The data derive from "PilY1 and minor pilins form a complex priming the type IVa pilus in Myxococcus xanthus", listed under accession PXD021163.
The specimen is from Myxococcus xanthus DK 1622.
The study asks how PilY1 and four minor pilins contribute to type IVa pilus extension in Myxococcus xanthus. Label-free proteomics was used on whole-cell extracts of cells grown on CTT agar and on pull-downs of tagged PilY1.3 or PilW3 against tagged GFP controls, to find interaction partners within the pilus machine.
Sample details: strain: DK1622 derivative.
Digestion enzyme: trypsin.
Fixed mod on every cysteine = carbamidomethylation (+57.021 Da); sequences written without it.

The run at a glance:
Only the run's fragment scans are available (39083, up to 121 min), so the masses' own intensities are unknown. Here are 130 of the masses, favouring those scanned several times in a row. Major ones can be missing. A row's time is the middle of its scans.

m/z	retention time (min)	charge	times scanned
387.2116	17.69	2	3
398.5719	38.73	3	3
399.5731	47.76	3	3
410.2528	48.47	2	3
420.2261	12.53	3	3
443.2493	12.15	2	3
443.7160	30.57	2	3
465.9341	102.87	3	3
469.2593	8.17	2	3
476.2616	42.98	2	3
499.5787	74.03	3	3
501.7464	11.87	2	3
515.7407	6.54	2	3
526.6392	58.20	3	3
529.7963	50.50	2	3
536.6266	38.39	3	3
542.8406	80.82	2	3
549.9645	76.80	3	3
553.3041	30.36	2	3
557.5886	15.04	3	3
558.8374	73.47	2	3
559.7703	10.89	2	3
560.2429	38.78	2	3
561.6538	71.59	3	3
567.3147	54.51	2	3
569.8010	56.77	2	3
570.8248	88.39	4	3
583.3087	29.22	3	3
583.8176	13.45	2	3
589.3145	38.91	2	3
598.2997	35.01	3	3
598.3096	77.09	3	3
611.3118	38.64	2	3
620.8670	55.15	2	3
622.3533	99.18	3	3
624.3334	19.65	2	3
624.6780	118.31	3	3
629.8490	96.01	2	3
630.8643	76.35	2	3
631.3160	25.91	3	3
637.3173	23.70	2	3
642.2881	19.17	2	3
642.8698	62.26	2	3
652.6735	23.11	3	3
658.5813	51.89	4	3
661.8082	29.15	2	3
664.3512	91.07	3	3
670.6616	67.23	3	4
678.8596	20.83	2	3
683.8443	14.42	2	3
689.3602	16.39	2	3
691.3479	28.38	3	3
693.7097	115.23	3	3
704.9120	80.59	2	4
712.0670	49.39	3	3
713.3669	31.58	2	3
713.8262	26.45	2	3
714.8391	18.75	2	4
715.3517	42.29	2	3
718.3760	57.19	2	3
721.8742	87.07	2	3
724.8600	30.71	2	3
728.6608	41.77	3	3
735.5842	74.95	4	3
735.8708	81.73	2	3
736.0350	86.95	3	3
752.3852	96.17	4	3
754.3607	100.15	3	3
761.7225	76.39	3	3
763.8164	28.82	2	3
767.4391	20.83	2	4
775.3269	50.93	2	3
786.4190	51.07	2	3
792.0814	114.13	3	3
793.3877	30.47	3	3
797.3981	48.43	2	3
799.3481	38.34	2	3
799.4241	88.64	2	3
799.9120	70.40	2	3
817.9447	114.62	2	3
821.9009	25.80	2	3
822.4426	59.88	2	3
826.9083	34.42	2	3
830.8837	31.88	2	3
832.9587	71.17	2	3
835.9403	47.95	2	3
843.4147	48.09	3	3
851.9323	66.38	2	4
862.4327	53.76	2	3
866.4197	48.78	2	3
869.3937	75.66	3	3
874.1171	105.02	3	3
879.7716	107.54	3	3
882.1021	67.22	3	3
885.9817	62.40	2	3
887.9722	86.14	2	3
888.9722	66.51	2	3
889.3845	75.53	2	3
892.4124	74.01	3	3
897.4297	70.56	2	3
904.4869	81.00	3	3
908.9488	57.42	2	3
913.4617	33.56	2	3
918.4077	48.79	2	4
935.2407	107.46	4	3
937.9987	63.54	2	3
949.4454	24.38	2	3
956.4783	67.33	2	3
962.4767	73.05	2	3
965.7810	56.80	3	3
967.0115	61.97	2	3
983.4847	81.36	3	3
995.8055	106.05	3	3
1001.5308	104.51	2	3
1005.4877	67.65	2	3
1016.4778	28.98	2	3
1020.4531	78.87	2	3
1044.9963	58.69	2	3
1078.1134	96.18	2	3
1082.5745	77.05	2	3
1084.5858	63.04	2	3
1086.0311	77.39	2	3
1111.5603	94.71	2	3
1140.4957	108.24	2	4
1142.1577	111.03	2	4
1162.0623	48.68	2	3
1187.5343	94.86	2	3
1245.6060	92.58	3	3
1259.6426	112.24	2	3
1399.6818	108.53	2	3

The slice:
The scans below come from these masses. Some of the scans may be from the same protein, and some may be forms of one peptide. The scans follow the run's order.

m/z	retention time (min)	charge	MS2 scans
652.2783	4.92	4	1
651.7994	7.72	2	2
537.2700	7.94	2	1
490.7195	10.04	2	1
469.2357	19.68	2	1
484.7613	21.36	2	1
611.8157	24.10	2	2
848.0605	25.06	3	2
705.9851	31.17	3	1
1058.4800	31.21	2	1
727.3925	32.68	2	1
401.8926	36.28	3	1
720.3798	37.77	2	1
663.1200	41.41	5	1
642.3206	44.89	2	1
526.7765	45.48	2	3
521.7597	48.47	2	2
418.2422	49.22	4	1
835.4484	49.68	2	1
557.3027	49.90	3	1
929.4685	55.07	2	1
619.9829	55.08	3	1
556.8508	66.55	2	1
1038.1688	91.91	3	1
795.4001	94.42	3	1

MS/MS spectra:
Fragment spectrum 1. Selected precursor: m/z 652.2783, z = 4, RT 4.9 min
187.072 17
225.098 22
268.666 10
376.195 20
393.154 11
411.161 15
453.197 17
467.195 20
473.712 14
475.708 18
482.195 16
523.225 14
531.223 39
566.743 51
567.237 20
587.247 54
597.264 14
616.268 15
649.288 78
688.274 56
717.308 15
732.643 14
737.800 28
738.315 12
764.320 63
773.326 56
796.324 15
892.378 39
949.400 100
What each peak is:
376.195 y4
649.288 y7 +GSE
764.320 y8 +D
892.378 y9 +Q
949.400 y10 +G
587.247 y12++ +SH
688.274 y14++ +SD
737.800 y15++ +V
773.326 y16++ +A
732.643 y22+++
187.072 b2 +DA
411.161 b4 +SH
482.195 b5 +A
796.324 b8 +QGE
467.195 b9++ +H
531.223 b10++ +Q
566.743 b11++ +A
616.268 b12++ +V
717.308 b14++ +SD
393.154 b4-H2O
225.098 internal SH
Proposed peptides: {"DASHAQGEHQAVSDSHGQDGSESGGR": "99%"}
Protein: ParBC domain-containing protein (padC, Q1D3H3)

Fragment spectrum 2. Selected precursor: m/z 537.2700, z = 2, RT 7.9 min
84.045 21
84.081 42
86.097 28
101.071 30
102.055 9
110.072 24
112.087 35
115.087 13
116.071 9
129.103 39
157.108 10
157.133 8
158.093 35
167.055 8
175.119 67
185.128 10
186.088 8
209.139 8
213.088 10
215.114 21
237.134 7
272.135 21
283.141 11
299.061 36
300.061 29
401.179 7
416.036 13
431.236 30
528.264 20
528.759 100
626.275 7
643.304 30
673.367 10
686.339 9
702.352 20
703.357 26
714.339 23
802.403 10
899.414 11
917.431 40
What each peak is:
175.119 y1 +R
431.236 y4 +AQG
673.367 y6 +LE
802.403 y7 +E
917.431 y8 +D
272.135 b2 +RD
401.179 b3 +E
643.304 b5 +LE
714.339 b6 +A
899.414 b8 +QG
157.108 y1-H2O
158.093 y1-NH3
215.114 y2-NH3
626.275 b5-NH3
528.264 precursor-H2O++
528.759 precursor-NH3++
186.088 internal QG
84.045 E-H2O immonium
86.097 L/I immonium
101.071 Q immonium
102.055 E immonium
112.087 R-NH3 immonium
Proposed peptides: {"RDELEAQGR": "99%"}
Protein: ParBC domain-containing protein (padC, Q1D3H3)

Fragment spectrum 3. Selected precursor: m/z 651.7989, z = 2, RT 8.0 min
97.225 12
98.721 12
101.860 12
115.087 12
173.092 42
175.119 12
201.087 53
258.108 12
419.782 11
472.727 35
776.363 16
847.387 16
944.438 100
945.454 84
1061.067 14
What each peak is:
175.119 y1 +R
776.363 y7
847.387 y8 +A
944.438 y9 +P
472.727 y9++
201.087 b2 +AE
258.108 b3 +G
173.092 a2
Proposed peptides: {"AEGTPAAEGSEQR": "99%"}
Protein: ParBC domain-containing protein (padC, Q1D3H3)

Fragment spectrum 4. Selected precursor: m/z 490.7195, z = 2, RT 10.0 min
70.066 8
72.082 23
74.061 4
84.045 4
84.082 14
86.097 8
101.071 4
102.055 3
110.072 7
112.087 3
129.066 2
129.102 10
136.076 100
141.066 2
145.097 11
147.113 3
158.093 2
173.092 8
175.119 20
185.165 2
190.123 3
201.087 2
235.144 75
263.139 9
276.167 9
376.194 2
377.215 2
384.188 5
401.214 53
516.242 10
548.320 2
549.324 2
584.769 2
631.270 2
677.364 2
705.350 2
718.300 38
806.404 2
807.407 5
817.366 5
What each peak is:
175.119 y1 +R
401.214 y3 +PE
516.242 y4 +D
631.270 y5 +D
718.300 y6 +S
817.366 y7 +V
263.139 b2 +YV
158.093 y1-NH3
384.188 y3-NH3
235.144 a2
70.066 P immonium
72.082 V immonium
84.045 E-H2O immonium
102.055 E immonium
112.087 R-NH3 immonium
136.076 Y immonium
Proposed peptides: {"YVSDDPER": "99%"}
Protein: Alginate export domain-containing protein (MXAN_0219, Q1DFS2)

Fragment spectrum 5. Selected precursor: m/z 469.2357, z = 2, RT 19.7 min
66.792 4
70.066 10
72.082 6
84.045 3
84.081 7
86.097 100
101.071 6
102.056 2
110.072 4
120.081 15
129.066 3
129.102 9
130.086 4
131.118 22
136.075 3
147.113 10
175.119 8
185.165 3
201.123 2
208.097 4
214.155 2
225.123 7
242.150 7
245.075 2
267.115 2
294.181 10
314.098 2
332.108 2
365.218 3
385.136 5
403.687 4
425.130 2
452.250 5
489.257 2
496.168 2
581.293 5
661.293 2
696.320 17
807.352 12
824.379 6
What each peak is:
147.113 y1 +K
294.181 y2 +F
365.218 y3 +A
452.250 y4 +S
581.293 y5 +E
696.320 y6 +D
824.379 y7 +Q
242.150 b2 +LQ
129.102 y1-H2O
130.086 y1-NH3
807.352 y7-NH3
403.687 y7-H2O++
225.123 b2-NH3
214.155 a2
245.075 internal DE
314.098 internal DES-H2O
332.108 internal DES
84.045 E-H2O immonium
84.081 K-NH3 immonium
86.097 L/I immonium
101.071 Q immonium
102.056 E immonium
120.081 F immonium
Proposed peptides: {"LQDESAFK": "99%"}
Protein: ParBC domain-containing protein (padC, Q1D3H3)

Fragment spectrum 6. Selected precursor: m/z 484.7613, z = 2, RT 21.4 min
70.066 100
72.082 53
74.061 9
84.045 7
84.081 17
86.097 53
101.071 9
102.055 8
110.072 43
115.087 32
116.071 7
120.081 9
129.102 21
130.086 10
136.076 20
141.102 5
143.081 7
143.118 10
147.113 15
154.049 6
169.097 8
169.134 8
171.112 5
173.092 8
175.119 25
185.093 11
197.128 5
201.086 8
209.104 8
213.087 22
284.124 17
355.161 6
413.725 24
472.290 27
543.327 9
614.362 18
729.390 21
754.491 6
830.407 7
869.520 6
What each peak is:
175.119 y1 +R
472.290 y4 +PSI
543.327 y5 +A
614.362 y6 +A
729.390 y7 +D
413.725 y8++ +P
143.081 b2 +AA
355.161 b4 +PD
115.087 a2
141.102 internal AP-CO
169.097 internal AP
185.093 internal PS
213.087 internal PD
284.124 internal APD
70.066 P immonium
86.097 L/I immonium
Proposed peptides: {"AAPDAAPSIR": "99%"}
Protein: 4-alpha-glucanotransferase (MXAN_0529, Q1DEX5)

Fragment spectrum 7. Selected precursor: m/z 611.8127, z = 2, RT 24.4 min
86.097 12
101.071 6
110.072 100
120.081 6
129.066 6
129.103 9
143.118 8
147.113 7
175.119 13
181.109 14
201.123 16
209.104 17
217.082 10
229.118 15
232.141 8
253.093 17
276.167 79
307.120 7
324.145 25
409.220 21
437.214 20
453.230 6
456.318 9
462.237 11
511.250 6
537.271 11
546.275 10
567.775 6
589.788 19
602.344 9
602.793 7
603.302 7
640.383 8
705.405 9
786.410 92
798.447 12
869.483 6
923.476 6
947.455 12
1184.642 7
What each peak is:
175.119 y1 +R
276.167 y2 +T
786.410 y7
923.476 y8 +H
229.118 b2 +DI
437.214 b4 +AH
947.455 b9
453.230 y8-H2O++
201.123 a2
409.220 a4
603.302 precursor-NH3++
181.109 internal AH-CO
209.104 internal AH
217.082 internal DT
511.250 internal PLNAD
86.097 L/I immonium
110.072 H immonium
Proposed peptides: {"DIAHPLNADTR": "99%"}
Protein: Putative septation protein SpoVG (spoVG, Q1D295)

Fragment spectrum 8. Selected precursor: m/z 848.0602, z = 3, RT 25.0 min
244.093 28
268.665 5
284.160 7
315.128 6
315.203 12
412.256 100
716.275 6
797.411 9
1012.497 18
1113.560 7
What each peak is:
315.203 y3 +PAK
412.256 y4 +P
797.411 y8
1012.497 y10 +SQ
1113.560 y11 +T
244.093 b2 +DQ
315.128 b3 +A
716.275 b7
Proposed peptides: {"DQAGSQEGGLQAEGTTSQGQAEPPAK": "90%"}
Protein: ParBC domain-containing protein (padC, Q1D3H3)

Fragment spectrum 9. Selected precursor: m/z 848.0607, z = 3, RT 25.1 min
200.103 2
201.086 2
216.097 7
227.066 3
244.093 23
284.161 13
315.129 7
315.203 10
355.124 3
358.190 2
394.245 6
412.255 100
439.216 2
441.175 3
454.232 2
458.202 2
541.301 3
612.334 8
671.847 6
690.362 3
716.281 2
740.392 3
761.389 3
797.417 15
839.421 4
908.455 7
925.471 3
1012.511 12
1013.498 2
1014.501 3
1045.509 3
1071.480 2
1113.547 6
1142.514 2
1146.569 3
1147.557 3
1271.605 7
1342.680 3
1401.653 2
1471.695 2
Same precursor as scan 8 and at about the same time. Recurring here: scan 8's b2, b3, b7, y3, y4, y8, y10 and y11.
What each peak is:
315.203 y3 +PAK
412.255 y4 +P
541.301 y5 +E
612.334 y6 +A
740.392 y7 +Q
797.417 y8 +G
925.471 y9 +Q
1012.511 y10 +S
1113.547 y11 +T
1271.605 y13 +GT
1471.695 y15 +AE
244.093 b2 +DQ
315.129 b3 +A
716.281 b7
1071.480 b11
1142.514 b12 +A
394.245 y4-H2O
908.455 y9-NH3
454.232 y9-H2O++
227.066 b2-NH3
355.124 b4-NH3
441.175 b5-H2O
216.097 a2
200.103 internal QA
201.086 internal AE
Proposed peptides: {"DQAGSQEGGLQAEGTTSQGQAEPPAK": "99%"}
Protein: ParBC domain-containing protein (padC, Q1D3H3)

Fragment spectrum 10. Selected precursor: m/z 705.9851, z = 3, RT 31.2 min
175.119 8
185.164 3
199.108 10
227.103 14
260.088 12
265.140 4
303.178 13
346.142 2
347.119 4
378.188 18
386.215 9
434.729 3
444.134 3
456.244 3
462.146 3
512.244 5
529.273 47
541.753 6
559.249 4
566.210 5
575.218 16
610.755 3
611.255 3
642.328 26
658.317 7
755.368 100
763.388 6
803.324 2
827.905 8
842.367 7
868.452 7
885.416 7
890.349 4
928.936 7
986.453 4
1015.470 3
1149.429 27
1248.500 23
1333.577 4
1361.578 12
What each peak is:
175.119 y1 +R
303.178 y2 +Q
529.273 y4 +PE
265.140 y4++
658.317 y5 +E
755.368 y6 +P
378.188 y6++
868.452 y7 +L
434.729 y7++
763.388 y13++
827.905 y14++ +E
885.416 y15++ +D
928.936 y16++ +S
986.453 y17++ +D
260.088 b3 +SGD
347.119 b4 +S
462.146 b5 +D
1149.429 b11
575.218 b11++
1248.500 b12 +V
1361.578 b13 +L
512.244 y4-NH3
444.134 b5-H2O
566.210 b11-H2O++
199.108 internal PE-CO
227.103 internal PE
Proposed peptides: {"SGDSDEASREDVLPEPEQR": "99%"}
Protein: ParBC domain-containing protein (padC, Q1D3H3)

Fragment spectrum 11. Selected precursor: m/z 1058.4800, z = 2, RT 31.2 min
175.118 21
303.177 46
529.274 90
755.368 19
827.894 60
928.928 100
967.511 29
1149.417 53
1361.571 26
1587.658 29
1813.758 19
Same neutral mass as scan 10, in a different charge state and at about the same time. Shared peaks include scan 10's b11, b13, y1, y2, y4, y6, y14++ and y16++.
What each peak is:
175.118 y1 +R
303.177 y2 +Q
529.274 y4 +PE
755.368 y6 +PE
967.511 y8 +VL
827.894 y14++
928.928 y16++ +SD
1149.417 b11
1361.571 b13 +VL
1587.658 b15 +PE
1813.758 b17 +PE
Proposed peptides: {"SGDSDEASREDVLPEPEQR": "90%"}
Protein: ParBC domain-containing protein (padC, Q1D3H3)

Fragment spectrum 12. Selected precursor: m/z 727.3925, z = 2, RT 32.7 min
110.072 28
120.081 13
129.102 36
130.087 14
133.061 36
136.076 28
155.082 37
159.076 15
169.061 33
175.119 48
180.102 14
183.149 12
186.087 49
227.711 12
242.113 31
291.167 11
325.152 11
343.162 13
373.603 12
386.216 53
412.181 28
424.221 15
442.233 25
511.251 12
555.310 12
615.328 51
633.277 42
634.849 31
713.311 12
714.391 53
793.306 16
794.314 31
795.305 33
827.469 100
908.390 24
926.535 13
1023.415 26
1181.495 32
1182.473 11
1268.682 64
What each peak is:
175.119 y1 +R
386.216 y4 +PGG
615.328 y6 +TQ
714.391 y7 +V
827.469 y8 +L
926.535 y9 +V
1268.682 y13
634.849 y13++
186.087 b2 +GQ
169.061 b2-NH3
155.082 internal PG
242.113 internal PGS
343.162 internal PGST
442.233 internal PGSTV
555.310 internal PGSTVL
Proposed peptides: {"GQPGSTVLVTQPGGR": "99%"}
Protein: DUF5666 domain-containing protein (MXAN_2676, Q1D8Y0)

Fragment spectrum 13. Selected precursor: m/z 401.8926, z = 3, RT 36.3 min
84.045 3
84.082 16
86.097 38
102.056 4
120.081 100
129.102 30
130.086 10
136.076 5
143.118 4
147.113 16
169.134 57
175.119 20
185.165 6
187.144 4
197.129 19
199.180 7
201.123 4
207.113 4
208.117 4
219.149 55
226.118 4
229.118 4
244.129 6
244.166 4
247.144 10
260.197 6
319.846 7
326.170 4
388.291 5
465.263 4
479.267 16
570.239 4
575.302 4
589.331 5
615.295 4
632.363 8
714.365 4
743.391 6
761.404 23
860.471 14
What each peak is:
147.113 y1 +K
260.197 y2 +L
388.291 y3 +K
632.363 y5 +ED
761.404 y6 +E
860.471 y7 +V
479.267 y8++ +P
319.846 y8+++
247.144 b2 +VF
129.102 y1-H2O
130.086 y1-NH3
743.391 y6-H2O
219.149 a2
169.134 internal PV-CO
197.129 internal PV
201.123 internal VE-CO
229.118 internal VE
244.129 internal DK
326.170 internal PVE
570.239 internal PVEED
84.045 E-H2O immonium
84.082 K-NH3 immonium
86.097 L/I immonium
102.056 E immonium
120.081 F immonium
Proposed peptides: {"VFPVEEDKLK": "99%"}
Protein: Putative septation protein SpoVG (spoVG, Q1D295)

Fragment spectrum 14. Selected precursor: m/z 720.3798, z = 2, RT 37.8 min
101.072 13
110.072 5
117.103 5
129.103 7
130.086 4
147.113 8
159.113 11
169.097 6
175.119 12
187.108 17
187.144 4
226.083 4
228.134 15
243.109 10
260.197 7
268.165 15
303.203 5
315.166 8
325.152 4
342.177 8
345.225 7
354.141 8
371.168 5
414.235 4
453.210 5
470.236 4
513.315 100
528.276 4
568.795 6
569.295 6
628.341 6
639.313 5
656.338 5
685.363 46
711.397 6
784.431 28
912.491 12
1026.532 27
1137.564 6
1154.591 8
What each peak is:
175.119 y1 +R
345.225 y3 +GL
513.315 y5 +PA
628.341 y6 +D
685.363 y7 +G
784.431 y8 +V
912.491 y9 +Q
1026.532 y10 +N
1154.591 y11 +Q
187.108 b2 +VS
414.235 b4 +VQ
528.276 b5 +N
656.338 b6 +Q
1137.564 y11-NH3
568.795 y11-H2O++
169.097 b2-H2O
268.165 b3-H2O
639.313 b6-NH3
159.113 a2
228.134 internal VQ
243.109 internal QN
315.166 internal SVQ
342.177 internal VQN
371.168 internal QNQ
470.236 internal VQNQ
101.072 Q immonium
569.295 y11-H2O++ M+1
Proposed peptides: {"VSVQNQVGDPAGLR": "90%"}
Protein: Alginate export domain-containing protein (MXAN_0219, Q1DFS2)

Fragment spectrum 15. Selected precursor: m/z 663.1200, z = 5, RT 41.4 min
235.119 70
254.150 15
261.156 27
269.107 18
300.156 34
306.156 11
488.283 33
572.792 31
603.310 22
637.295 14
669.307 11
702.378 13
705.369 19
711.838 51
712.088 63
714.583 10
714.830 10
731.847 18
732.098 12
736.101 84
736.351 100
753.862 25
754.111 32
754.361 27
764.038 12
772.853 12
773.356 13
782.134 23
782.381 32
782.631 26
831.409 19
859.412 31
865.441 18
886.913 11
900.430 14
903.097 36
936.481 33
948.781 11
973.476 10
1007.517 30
What each peak is: no assignments
Proposed peptides: no reliable match

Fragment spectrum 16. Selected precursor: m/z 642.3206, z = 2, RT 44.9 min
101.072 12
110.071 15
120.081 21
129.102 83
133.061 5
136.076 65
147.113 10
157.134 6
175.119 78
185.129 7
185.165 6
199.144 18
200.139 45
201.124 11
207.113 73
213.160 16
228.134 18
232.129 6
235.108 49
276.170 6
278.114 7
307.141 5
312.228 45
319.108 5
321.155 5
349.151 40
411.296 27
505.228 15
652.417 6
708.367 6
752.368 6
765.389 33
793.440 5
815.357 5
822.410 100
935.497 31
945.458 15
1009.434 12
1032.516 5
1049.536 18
What each peak is:
175.119 y1 +R
708.367 y6
765.389 y7 +G
822.410 y8 +G
935.497 y9 +L
1049.536 y10 +N
235.108 b2 +AY
349.151 b3 +N
1032.516 y10-NH3
207.113 a2
321.155 a3
199.144 internal VV
200.139 internal NL-CO
228.134 internal NL
278.114 internal YN
136.076 Y immonium
Proposed peptides: {"AYNLGGGYVVDR": "99%"}
Protein: non-specific serine/threonine protein kinase (MXAN_3182, Q1D7I8)

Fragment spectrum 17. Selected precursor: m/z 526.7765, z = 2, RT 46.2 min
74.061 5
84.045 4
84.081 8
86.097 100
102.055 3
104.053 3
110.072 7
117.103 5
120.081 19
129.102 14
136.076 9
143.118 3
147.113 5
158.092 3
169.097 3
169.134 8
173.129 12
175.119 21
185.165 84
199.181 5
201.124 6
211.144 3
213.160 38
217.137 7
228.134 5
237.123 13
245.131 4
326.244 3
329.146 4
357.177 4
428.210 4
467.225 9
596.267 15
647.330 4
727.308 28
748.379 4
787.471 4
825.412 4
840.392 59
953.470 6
What each peak is:
175.119 y1 +R
467.225 y3 +YE
596.267 y4 +E
727.308 y5 +M
840.392 y6 +L
953.470 y7 +I
213.160 b2 +VI
326.244 b3 +L
158.092 y1-NH3
185.165 a2
217.137 internal LM-CO
245.131 internal LM
84.045 E-H2O immonium
86.097 L/I immonium
102.055 E immonium
104.053 M immonium
136.076 Y immonium
Proposed peptides: {"VILMEYER": "99%"}
Protein: Putative septation protein SpoVG (spoVG, Q1D295)

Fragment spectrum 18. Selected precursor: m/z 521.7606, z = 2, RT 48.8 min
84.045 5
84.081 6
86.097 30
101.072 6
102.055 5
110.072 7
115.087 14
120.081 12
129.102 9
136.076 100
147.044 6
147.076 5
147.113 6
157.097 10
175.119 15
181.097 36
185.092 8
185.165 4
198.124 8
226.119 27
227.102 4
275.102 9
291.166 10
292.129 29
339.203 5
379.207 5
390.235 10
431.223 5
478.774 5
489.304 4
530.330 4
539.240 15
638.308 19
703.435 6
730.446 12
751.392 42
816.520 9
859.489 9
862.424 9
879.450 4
What each peak is:
175.119 y1 +R
379.207 y3 +GF
539.240 y4 +C
638.308 y5 +V
751.392 y6 +L
879.450 y7 +Q
292.129 b2 +YQ
862.424 y7-NH3
275.102 b2-NH3
84.045 Q-NH3 immonium
86.097 L/I immonium
101.072 Q immonium
120.081 F immonium
136.076 Y immonium
Proposed peptides: {"YQLVCGFR": "99%"}
Protein: ParBC domain-containing protein (padC, Q1D3H3)
Likely interfering peptide: PQLTLVVGSK, charge 2, m/z 521.32; its peaks: y1 147.113, b2 226.119, y3 291.166, b3 339.203, y4 390.235, y5 489.304, y7 703.435, y8 816.520

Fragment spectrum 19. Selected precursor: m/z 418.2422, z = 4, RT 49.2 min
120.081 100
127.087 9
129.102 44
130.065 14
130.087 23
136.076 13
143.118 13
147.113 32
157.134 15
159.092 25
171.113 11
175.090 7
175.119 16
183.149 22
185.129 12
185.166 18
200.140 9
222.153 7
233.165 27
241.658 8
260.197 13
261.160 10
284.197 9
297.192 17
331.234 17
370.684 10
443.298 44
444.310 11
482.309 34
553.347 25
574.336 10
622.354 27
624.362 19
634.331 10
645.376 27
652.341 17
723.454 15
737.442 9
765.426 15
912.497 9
What each peak is:
147.113 y1 +K
443.298 y4 +PAK
222.153 y4++
574.336 y5 +M
645.376 y6 +A
652.341 b7
765.426 b8 +L
912.497 b9 +F
129.102 y1-H2O
130.087 y1-NH3
634.331 b7-H2O
185.166 a2
143.118 internal GL-CO
157.134 internal IA-CO
171.113 internal GL
185.129 internal IA
200.140 internal AK
233.165 internal LF-CO
261.160 internal LF
297.192 internal PAK
120.081 F immonium
Proposed peptides: {"VIHGSTGLFIAMPAKK": "90%"}
Protein: Putative septation protein SpoVG (spoVG, Q1D295)

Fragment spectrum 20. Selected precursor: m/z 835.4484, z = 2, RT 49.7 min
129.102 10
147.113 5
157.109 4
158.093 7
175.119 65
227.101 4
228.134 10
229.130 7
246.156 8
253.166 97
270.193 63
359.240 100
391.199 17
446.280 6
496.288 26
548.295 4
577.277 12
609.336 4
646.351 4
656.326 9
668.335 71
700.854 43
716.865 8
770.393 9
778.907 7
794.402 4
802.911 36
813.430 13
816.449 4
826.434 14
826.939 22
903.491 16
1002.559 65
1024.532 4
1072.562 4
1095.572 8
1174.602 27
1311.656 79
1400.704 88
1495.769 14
What each peak is:
175.119 y1 +R
246.156 y2 +A
359.240 y3 +I
646.351 y6 +ATD
816.449 y8 +GL
903.491 y9 +S
1002.559 y10 +V
1174.602 y12 +GD
1400.704 y14 +PE
700.854 y14++
778.907 y15++ +R
270.193 b2 +LR
496.288 b4 +PE
668.335 b6 +GD
1024.532 b10
1095.572 b11 +A
548.295 b11++
1311.656 b13 +TD
656.326 b13++
1495.769 b15 +IA
157.109 y1-H2O
158.093 y1-NH3
229.130 y2-NH3
770.393 y15-NH3++
253.166 b2-NH3
826.434 precursor-H2O++
826.939 precursor-NH3++
227.101 internal PE
Proposed peptides: {"LRPEGDVSGLATDIAR": "99%"}
Protein: ParBC domain-containing protein (padC, Q1D3H3)

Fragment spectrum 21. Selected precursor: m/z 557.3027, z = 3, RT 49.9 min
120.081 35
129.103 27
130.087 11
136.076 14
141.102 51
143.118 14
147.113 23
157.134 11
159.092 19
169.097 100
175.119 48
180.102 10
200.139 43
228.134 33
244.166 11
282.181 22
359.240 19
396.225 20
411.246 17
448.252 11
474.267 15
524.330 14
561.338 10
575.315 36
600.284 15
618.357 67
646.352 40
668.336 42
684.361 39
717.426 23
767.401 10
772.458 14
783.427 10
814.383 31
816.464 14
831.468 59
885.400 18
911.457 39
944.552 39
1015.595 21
Same neutral mass as scan 20, in a different charge state and at about the same time. The peaks in common include that scan's b6, y1, y3, y6 and y8.
What each peak is:
175.119 y1 +R
359.240 y3 +IA
474.267 y4 +D
575.315 y5 +T
646.352 y6 +A
816.464 y8 +GL
668.336 b6
767.401 b7 +V
911.457 b9 +SG
Proposed peptides: {"LRPEGDVSGLATDIAR": "99%"}
Protein: ParBC domain-containing protein (padC, Q1D3H3)

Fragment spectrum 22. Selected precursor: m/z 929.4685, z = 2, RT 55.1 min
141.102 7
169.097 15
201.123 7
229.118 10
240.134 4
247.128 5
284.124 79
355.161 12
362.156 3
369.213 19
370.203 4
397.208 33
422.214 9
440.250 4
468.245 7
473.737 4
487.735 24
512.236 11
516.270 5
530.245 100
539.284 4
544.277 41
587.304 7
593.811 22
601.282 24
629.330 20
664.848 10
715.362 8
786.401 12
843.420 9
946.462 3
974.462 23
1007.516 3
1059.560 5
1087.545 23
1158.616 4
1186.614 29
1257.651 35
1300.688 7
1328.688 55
What each peak is:
247.128 y2 +LD
362.156 y3 +D
530.245 y5 +PA
601.282 y6 +A
516.270 b4
587.304 b5 +A
715.362 b6 +Q
786.401 b7 +A
843.420 b8 +G
974.462 b9 +M
487.735 b9++
1087.545 b10 +L
544.277 b10++
1186.614 b11 +V
593.811 b11++
1257.651 b12 +A
629.330 b12++
1328.688 b13 +A
664.848 b13++
229.118 y2-H2O
512.236 y5-H2O
946.462 a9
1158.616 a11
1300.688 a13
141.102 internal AP-CO
169.097 internal AP
240.134 internal AAP
284.124 internal PAD
355.161 internal APAD
397.208 internal PADL
Proposed peptides: {"HLHQAQAGMLVAAPADLD": "99%"}
Protein: Putative septation protein SpoVG (spoVG, Q1D295)

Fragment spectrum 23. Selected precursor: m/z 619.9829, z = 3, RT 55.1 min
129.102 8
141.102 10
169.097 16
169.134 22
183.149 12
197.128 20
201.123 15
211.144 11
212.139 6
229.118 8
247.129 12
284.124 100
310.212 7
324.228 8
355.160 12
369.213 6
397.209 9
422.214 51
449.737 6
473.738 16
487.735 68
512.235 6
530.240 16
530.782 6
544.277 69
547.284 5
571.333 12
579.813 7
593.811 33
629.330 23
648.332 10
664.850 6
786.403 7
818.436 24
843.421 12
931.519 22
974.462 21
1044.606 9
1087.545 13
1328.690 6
Same neutral mass as scan 22, in a different charge state and at about the same time. Shared peaks include scan 22's b9++, b10, b10++, b11++, b12++, b13, b13++ and y2.
What each peak is:
247.129 y2 +LD
786.403 b7
843.421 b8 +G
422.214 b8++
974.462 b9 +M
487.735 b9++
1087.545 b10 +L
544.277 b10++
593.811 b11++ +V
629.330 b12++ +A
1328.690 b13 +A
664.850 b13++
229.118 y2-H2O
512.235 y5-H2O
141.102 internal AP-CO
169.097 internal AP
284.124 internal PAD
355.160 internal APAD
397.209 internal PADL
Proposed peptides: {"HLHQAQAGMLVAAPADLD": "90%"}
Protein: Putative septation protein SpoVG (spoVG, Q1D295)
Likely interfering peptide: VPILGITGTGGAGK, charge 2, m/z 620.87; its peaks: b2 197.128, b3 310.212, y7 547.284, y8 648.332, y10 818.436, y11 931.519, y12 1044.606

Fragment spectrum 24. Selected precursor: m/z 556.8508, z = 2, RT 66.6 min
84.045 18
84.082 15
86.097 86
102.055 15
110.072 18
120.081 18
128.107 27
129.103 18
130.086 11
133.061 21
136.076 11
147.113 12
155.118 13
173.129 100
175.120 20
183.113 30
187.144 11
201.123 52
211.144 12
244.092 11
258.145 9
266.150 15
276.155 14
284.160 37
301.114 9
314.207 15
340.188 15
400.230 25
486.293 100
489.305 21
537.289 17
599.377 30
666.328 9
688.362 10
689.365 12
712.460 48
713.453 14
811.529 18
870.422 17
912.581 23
What each peak is:
147.113 y1 +K
276.155 y2 +E
486.293 y4 +PL
599.377 y5 +L
712.460 y6 +L
811.529 y7 +V
912.581 y8 +T
201.123 b2 +VT
129.103 y1-H2O
130.086 y1-NH3
258.145 y2-H2O
183.113 b2-H2O
284.160 b3-H2O
173.129 a2
211.144 internal LP
314.207 internal TVL
340.188 internal PLE
84.045 E-H2O immonium
84.082 K-NH3 immonium
86.097 L/I immonium
102.055 E immonium
Proposed peptides: {"VTTVLLPLEK": "99%"}
Protein: ParBC domain-containing protein (padC, Q1D3H3)

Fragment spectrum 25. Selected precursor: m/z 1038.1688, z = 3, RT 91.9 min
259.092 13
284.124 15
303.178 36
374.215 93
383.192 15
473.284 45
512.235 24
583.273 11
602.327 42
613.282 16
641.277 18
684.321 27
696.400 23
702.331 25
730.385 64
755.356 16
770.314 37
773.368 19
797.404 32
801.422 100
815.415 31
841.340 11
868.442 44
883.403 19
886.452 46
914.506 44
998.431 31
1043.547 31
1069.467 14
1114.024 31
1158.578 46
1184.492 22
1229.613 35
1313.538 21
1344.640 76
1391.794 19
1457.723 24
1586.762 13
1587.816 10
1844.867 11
What each peak is:
303.178 y2 +QR
374.215 y3 +A
473.284 y4 +V
602.327 y5 +E
730.385 y6 +Q
801.422 y7 +A
914.506 y8 +L
1043.547 y9 +E
1158.578 y10 +D
1229.613 y11 +A
1344.640 y12 +D
1457.723 y13 +I
1586.762 y14 +E
1844.867 y16 +EE
1114.024 y20++
702.331 b7
815.415 b8 +L
886.452 b9 +A
583.273 b6-H2O
684.321 b7-H2O
797.404 b8-H2O
868.442 b9-H2O
259.092 internal EE
284.124 internal PEG
383.192 internal PEGV
512.235 internal PEGVE
641.277 internal PEGVEE
Proposed peptides: {"ALATEDTLAPEGVEEEIDADELAQEVAQR": "99%"}
Protein: ParBC domain-containing protein (padC, Q1D3H3)

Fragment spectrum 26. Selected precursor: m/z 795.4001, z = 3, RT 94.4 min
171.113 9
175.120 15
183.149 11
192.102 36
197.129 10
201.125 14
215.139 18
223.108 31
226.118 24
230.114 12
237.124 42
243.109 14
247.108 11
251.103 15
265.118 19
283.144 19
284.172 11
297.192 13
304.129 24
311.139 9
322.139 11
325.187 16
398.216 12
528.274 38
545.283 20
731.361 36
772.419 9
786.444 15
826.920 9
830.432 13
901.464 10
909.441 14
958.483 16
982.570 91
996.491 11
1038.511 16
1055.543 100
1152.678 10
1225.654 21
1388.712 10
What each peak is:
284.172 y2 +HK
398.216 y3 +N
545.283 y4 +F
731.361 y5 +W
830.432 y6 +V
901.464 y7 +A
958.483 y8 +G
1055.543 y9 +P
528.274 y9++
1225.654 y11 +GL
1388.712 y12 +Y
265.118 b2 +YT
322.139 b3 +G
1038.511 y9-NH3
247.108 b2-H2O
304.129 b3-H2O
237.124 a2
171.113 internal GL
197.129 internal TL-H2O
215.139 internal TL
226.118 internal PGA
230.114 internal TGA
243.109 internal NQ
325.187 internal GLPG
Proposed peptides: {"YTGAFTLNQYGLPGAVWFNHK": "99%"}
Protein: Alginate export domain-containing protein (MXAN_0219, Q1DFS2)

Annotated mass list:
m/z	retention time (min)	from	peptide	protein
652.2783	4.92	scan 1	DASHAQGEHQAVSDSHGQDGSESGGR	padC
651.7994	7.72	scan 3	AEGTPAAEGSEQR	padC
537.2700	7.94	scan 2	RDELEAQGR	padC
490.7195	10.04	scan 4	YVSDDPER	Alginate export domain-containing protein (Q1DFS2)
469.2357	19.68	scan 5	LQDESAFK	padC
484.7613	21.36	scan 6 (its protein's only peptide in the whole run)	AAPDAAPSIR	4-alpha-glucanotransferase (Q1DEX5) (rests on one peptide)
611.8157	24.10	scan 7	DIAHPLNADTR	spoVG
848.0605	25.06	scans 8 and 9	DQAGSQEGGLQAEGTTSQGQAEPPAK	padC
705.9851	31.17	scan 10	SGDSDEASREDVLPEPEQR	padC
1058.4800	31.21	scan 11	SGDSDEASREDVLPEPEQR	padC
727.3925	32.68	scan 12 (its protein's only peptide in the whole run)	GQPGSTVLVTQPGGR	DUF5666 domain-containing protein (Q1D8Y0) (rests on one peptide)
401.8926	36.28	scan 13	VFPVEEDKLK	spoVG
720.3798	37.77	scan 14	VSVQNQVGDPAGLR	Alginate export domain-containing protein (Q1DFS2)
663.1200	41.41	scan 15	unknown	-
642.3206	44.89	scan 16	AYNLGGGYVVDR	non-specific serine/threonine protein kinase (Q1D7I8)
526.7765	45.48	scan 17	VILMEYER	spoVG
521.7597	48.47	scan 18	YQLVCGFR	padC
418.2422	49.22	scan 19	VIHGSTGLFIAMPAKK	spoVG
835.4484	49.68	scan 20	LRPEGDVSGLATDIAR	padC
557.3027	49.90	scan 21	LRPEGDVSGLATDIAR	padC
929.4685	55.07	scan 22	HLHQAQAGMLVAAPADLD	spoVG
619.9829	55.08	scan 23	HLHQAQAGMLVAAPADLD	spoVG
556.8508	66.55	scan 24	VTTVLLPLEK	padC
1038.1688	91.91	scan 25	ALATEDTLAPEGVEEEIDADELAQEVAQR	padC
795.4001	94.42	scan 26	YTGAFTLNQYGLPGAVWFNHK	Alginate export domain-containing protein (Q1DFS2)

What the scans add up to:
- Scans 1, 2, 3, 5, 8, 9, 10, 11, 18, 20, 21, 24 and 25: 10 peptides of ParBC domain-containing protein (padC, Q1D3H3). These scans cover residues 92-104, 176-227, 269-287, 292-325, 342-349, 398-406 and 418-446 of its 489 residues.
- Scans 4, 14 and 26: 3 peptides of Alginate export domain-containing protein (MXAN_0219, Q1DFS2). These scans cover residues 126-139, 409-416 and 463-483 of its 608 residues.
- Scans 7, 13, 17, 19, 22 and 23: 5 peptides of Putative septation protein SpoVG (spoVG, Q1D295). These scans cover residues 8-17, 35-50, 58-68 and 74-99 of its 99 residues.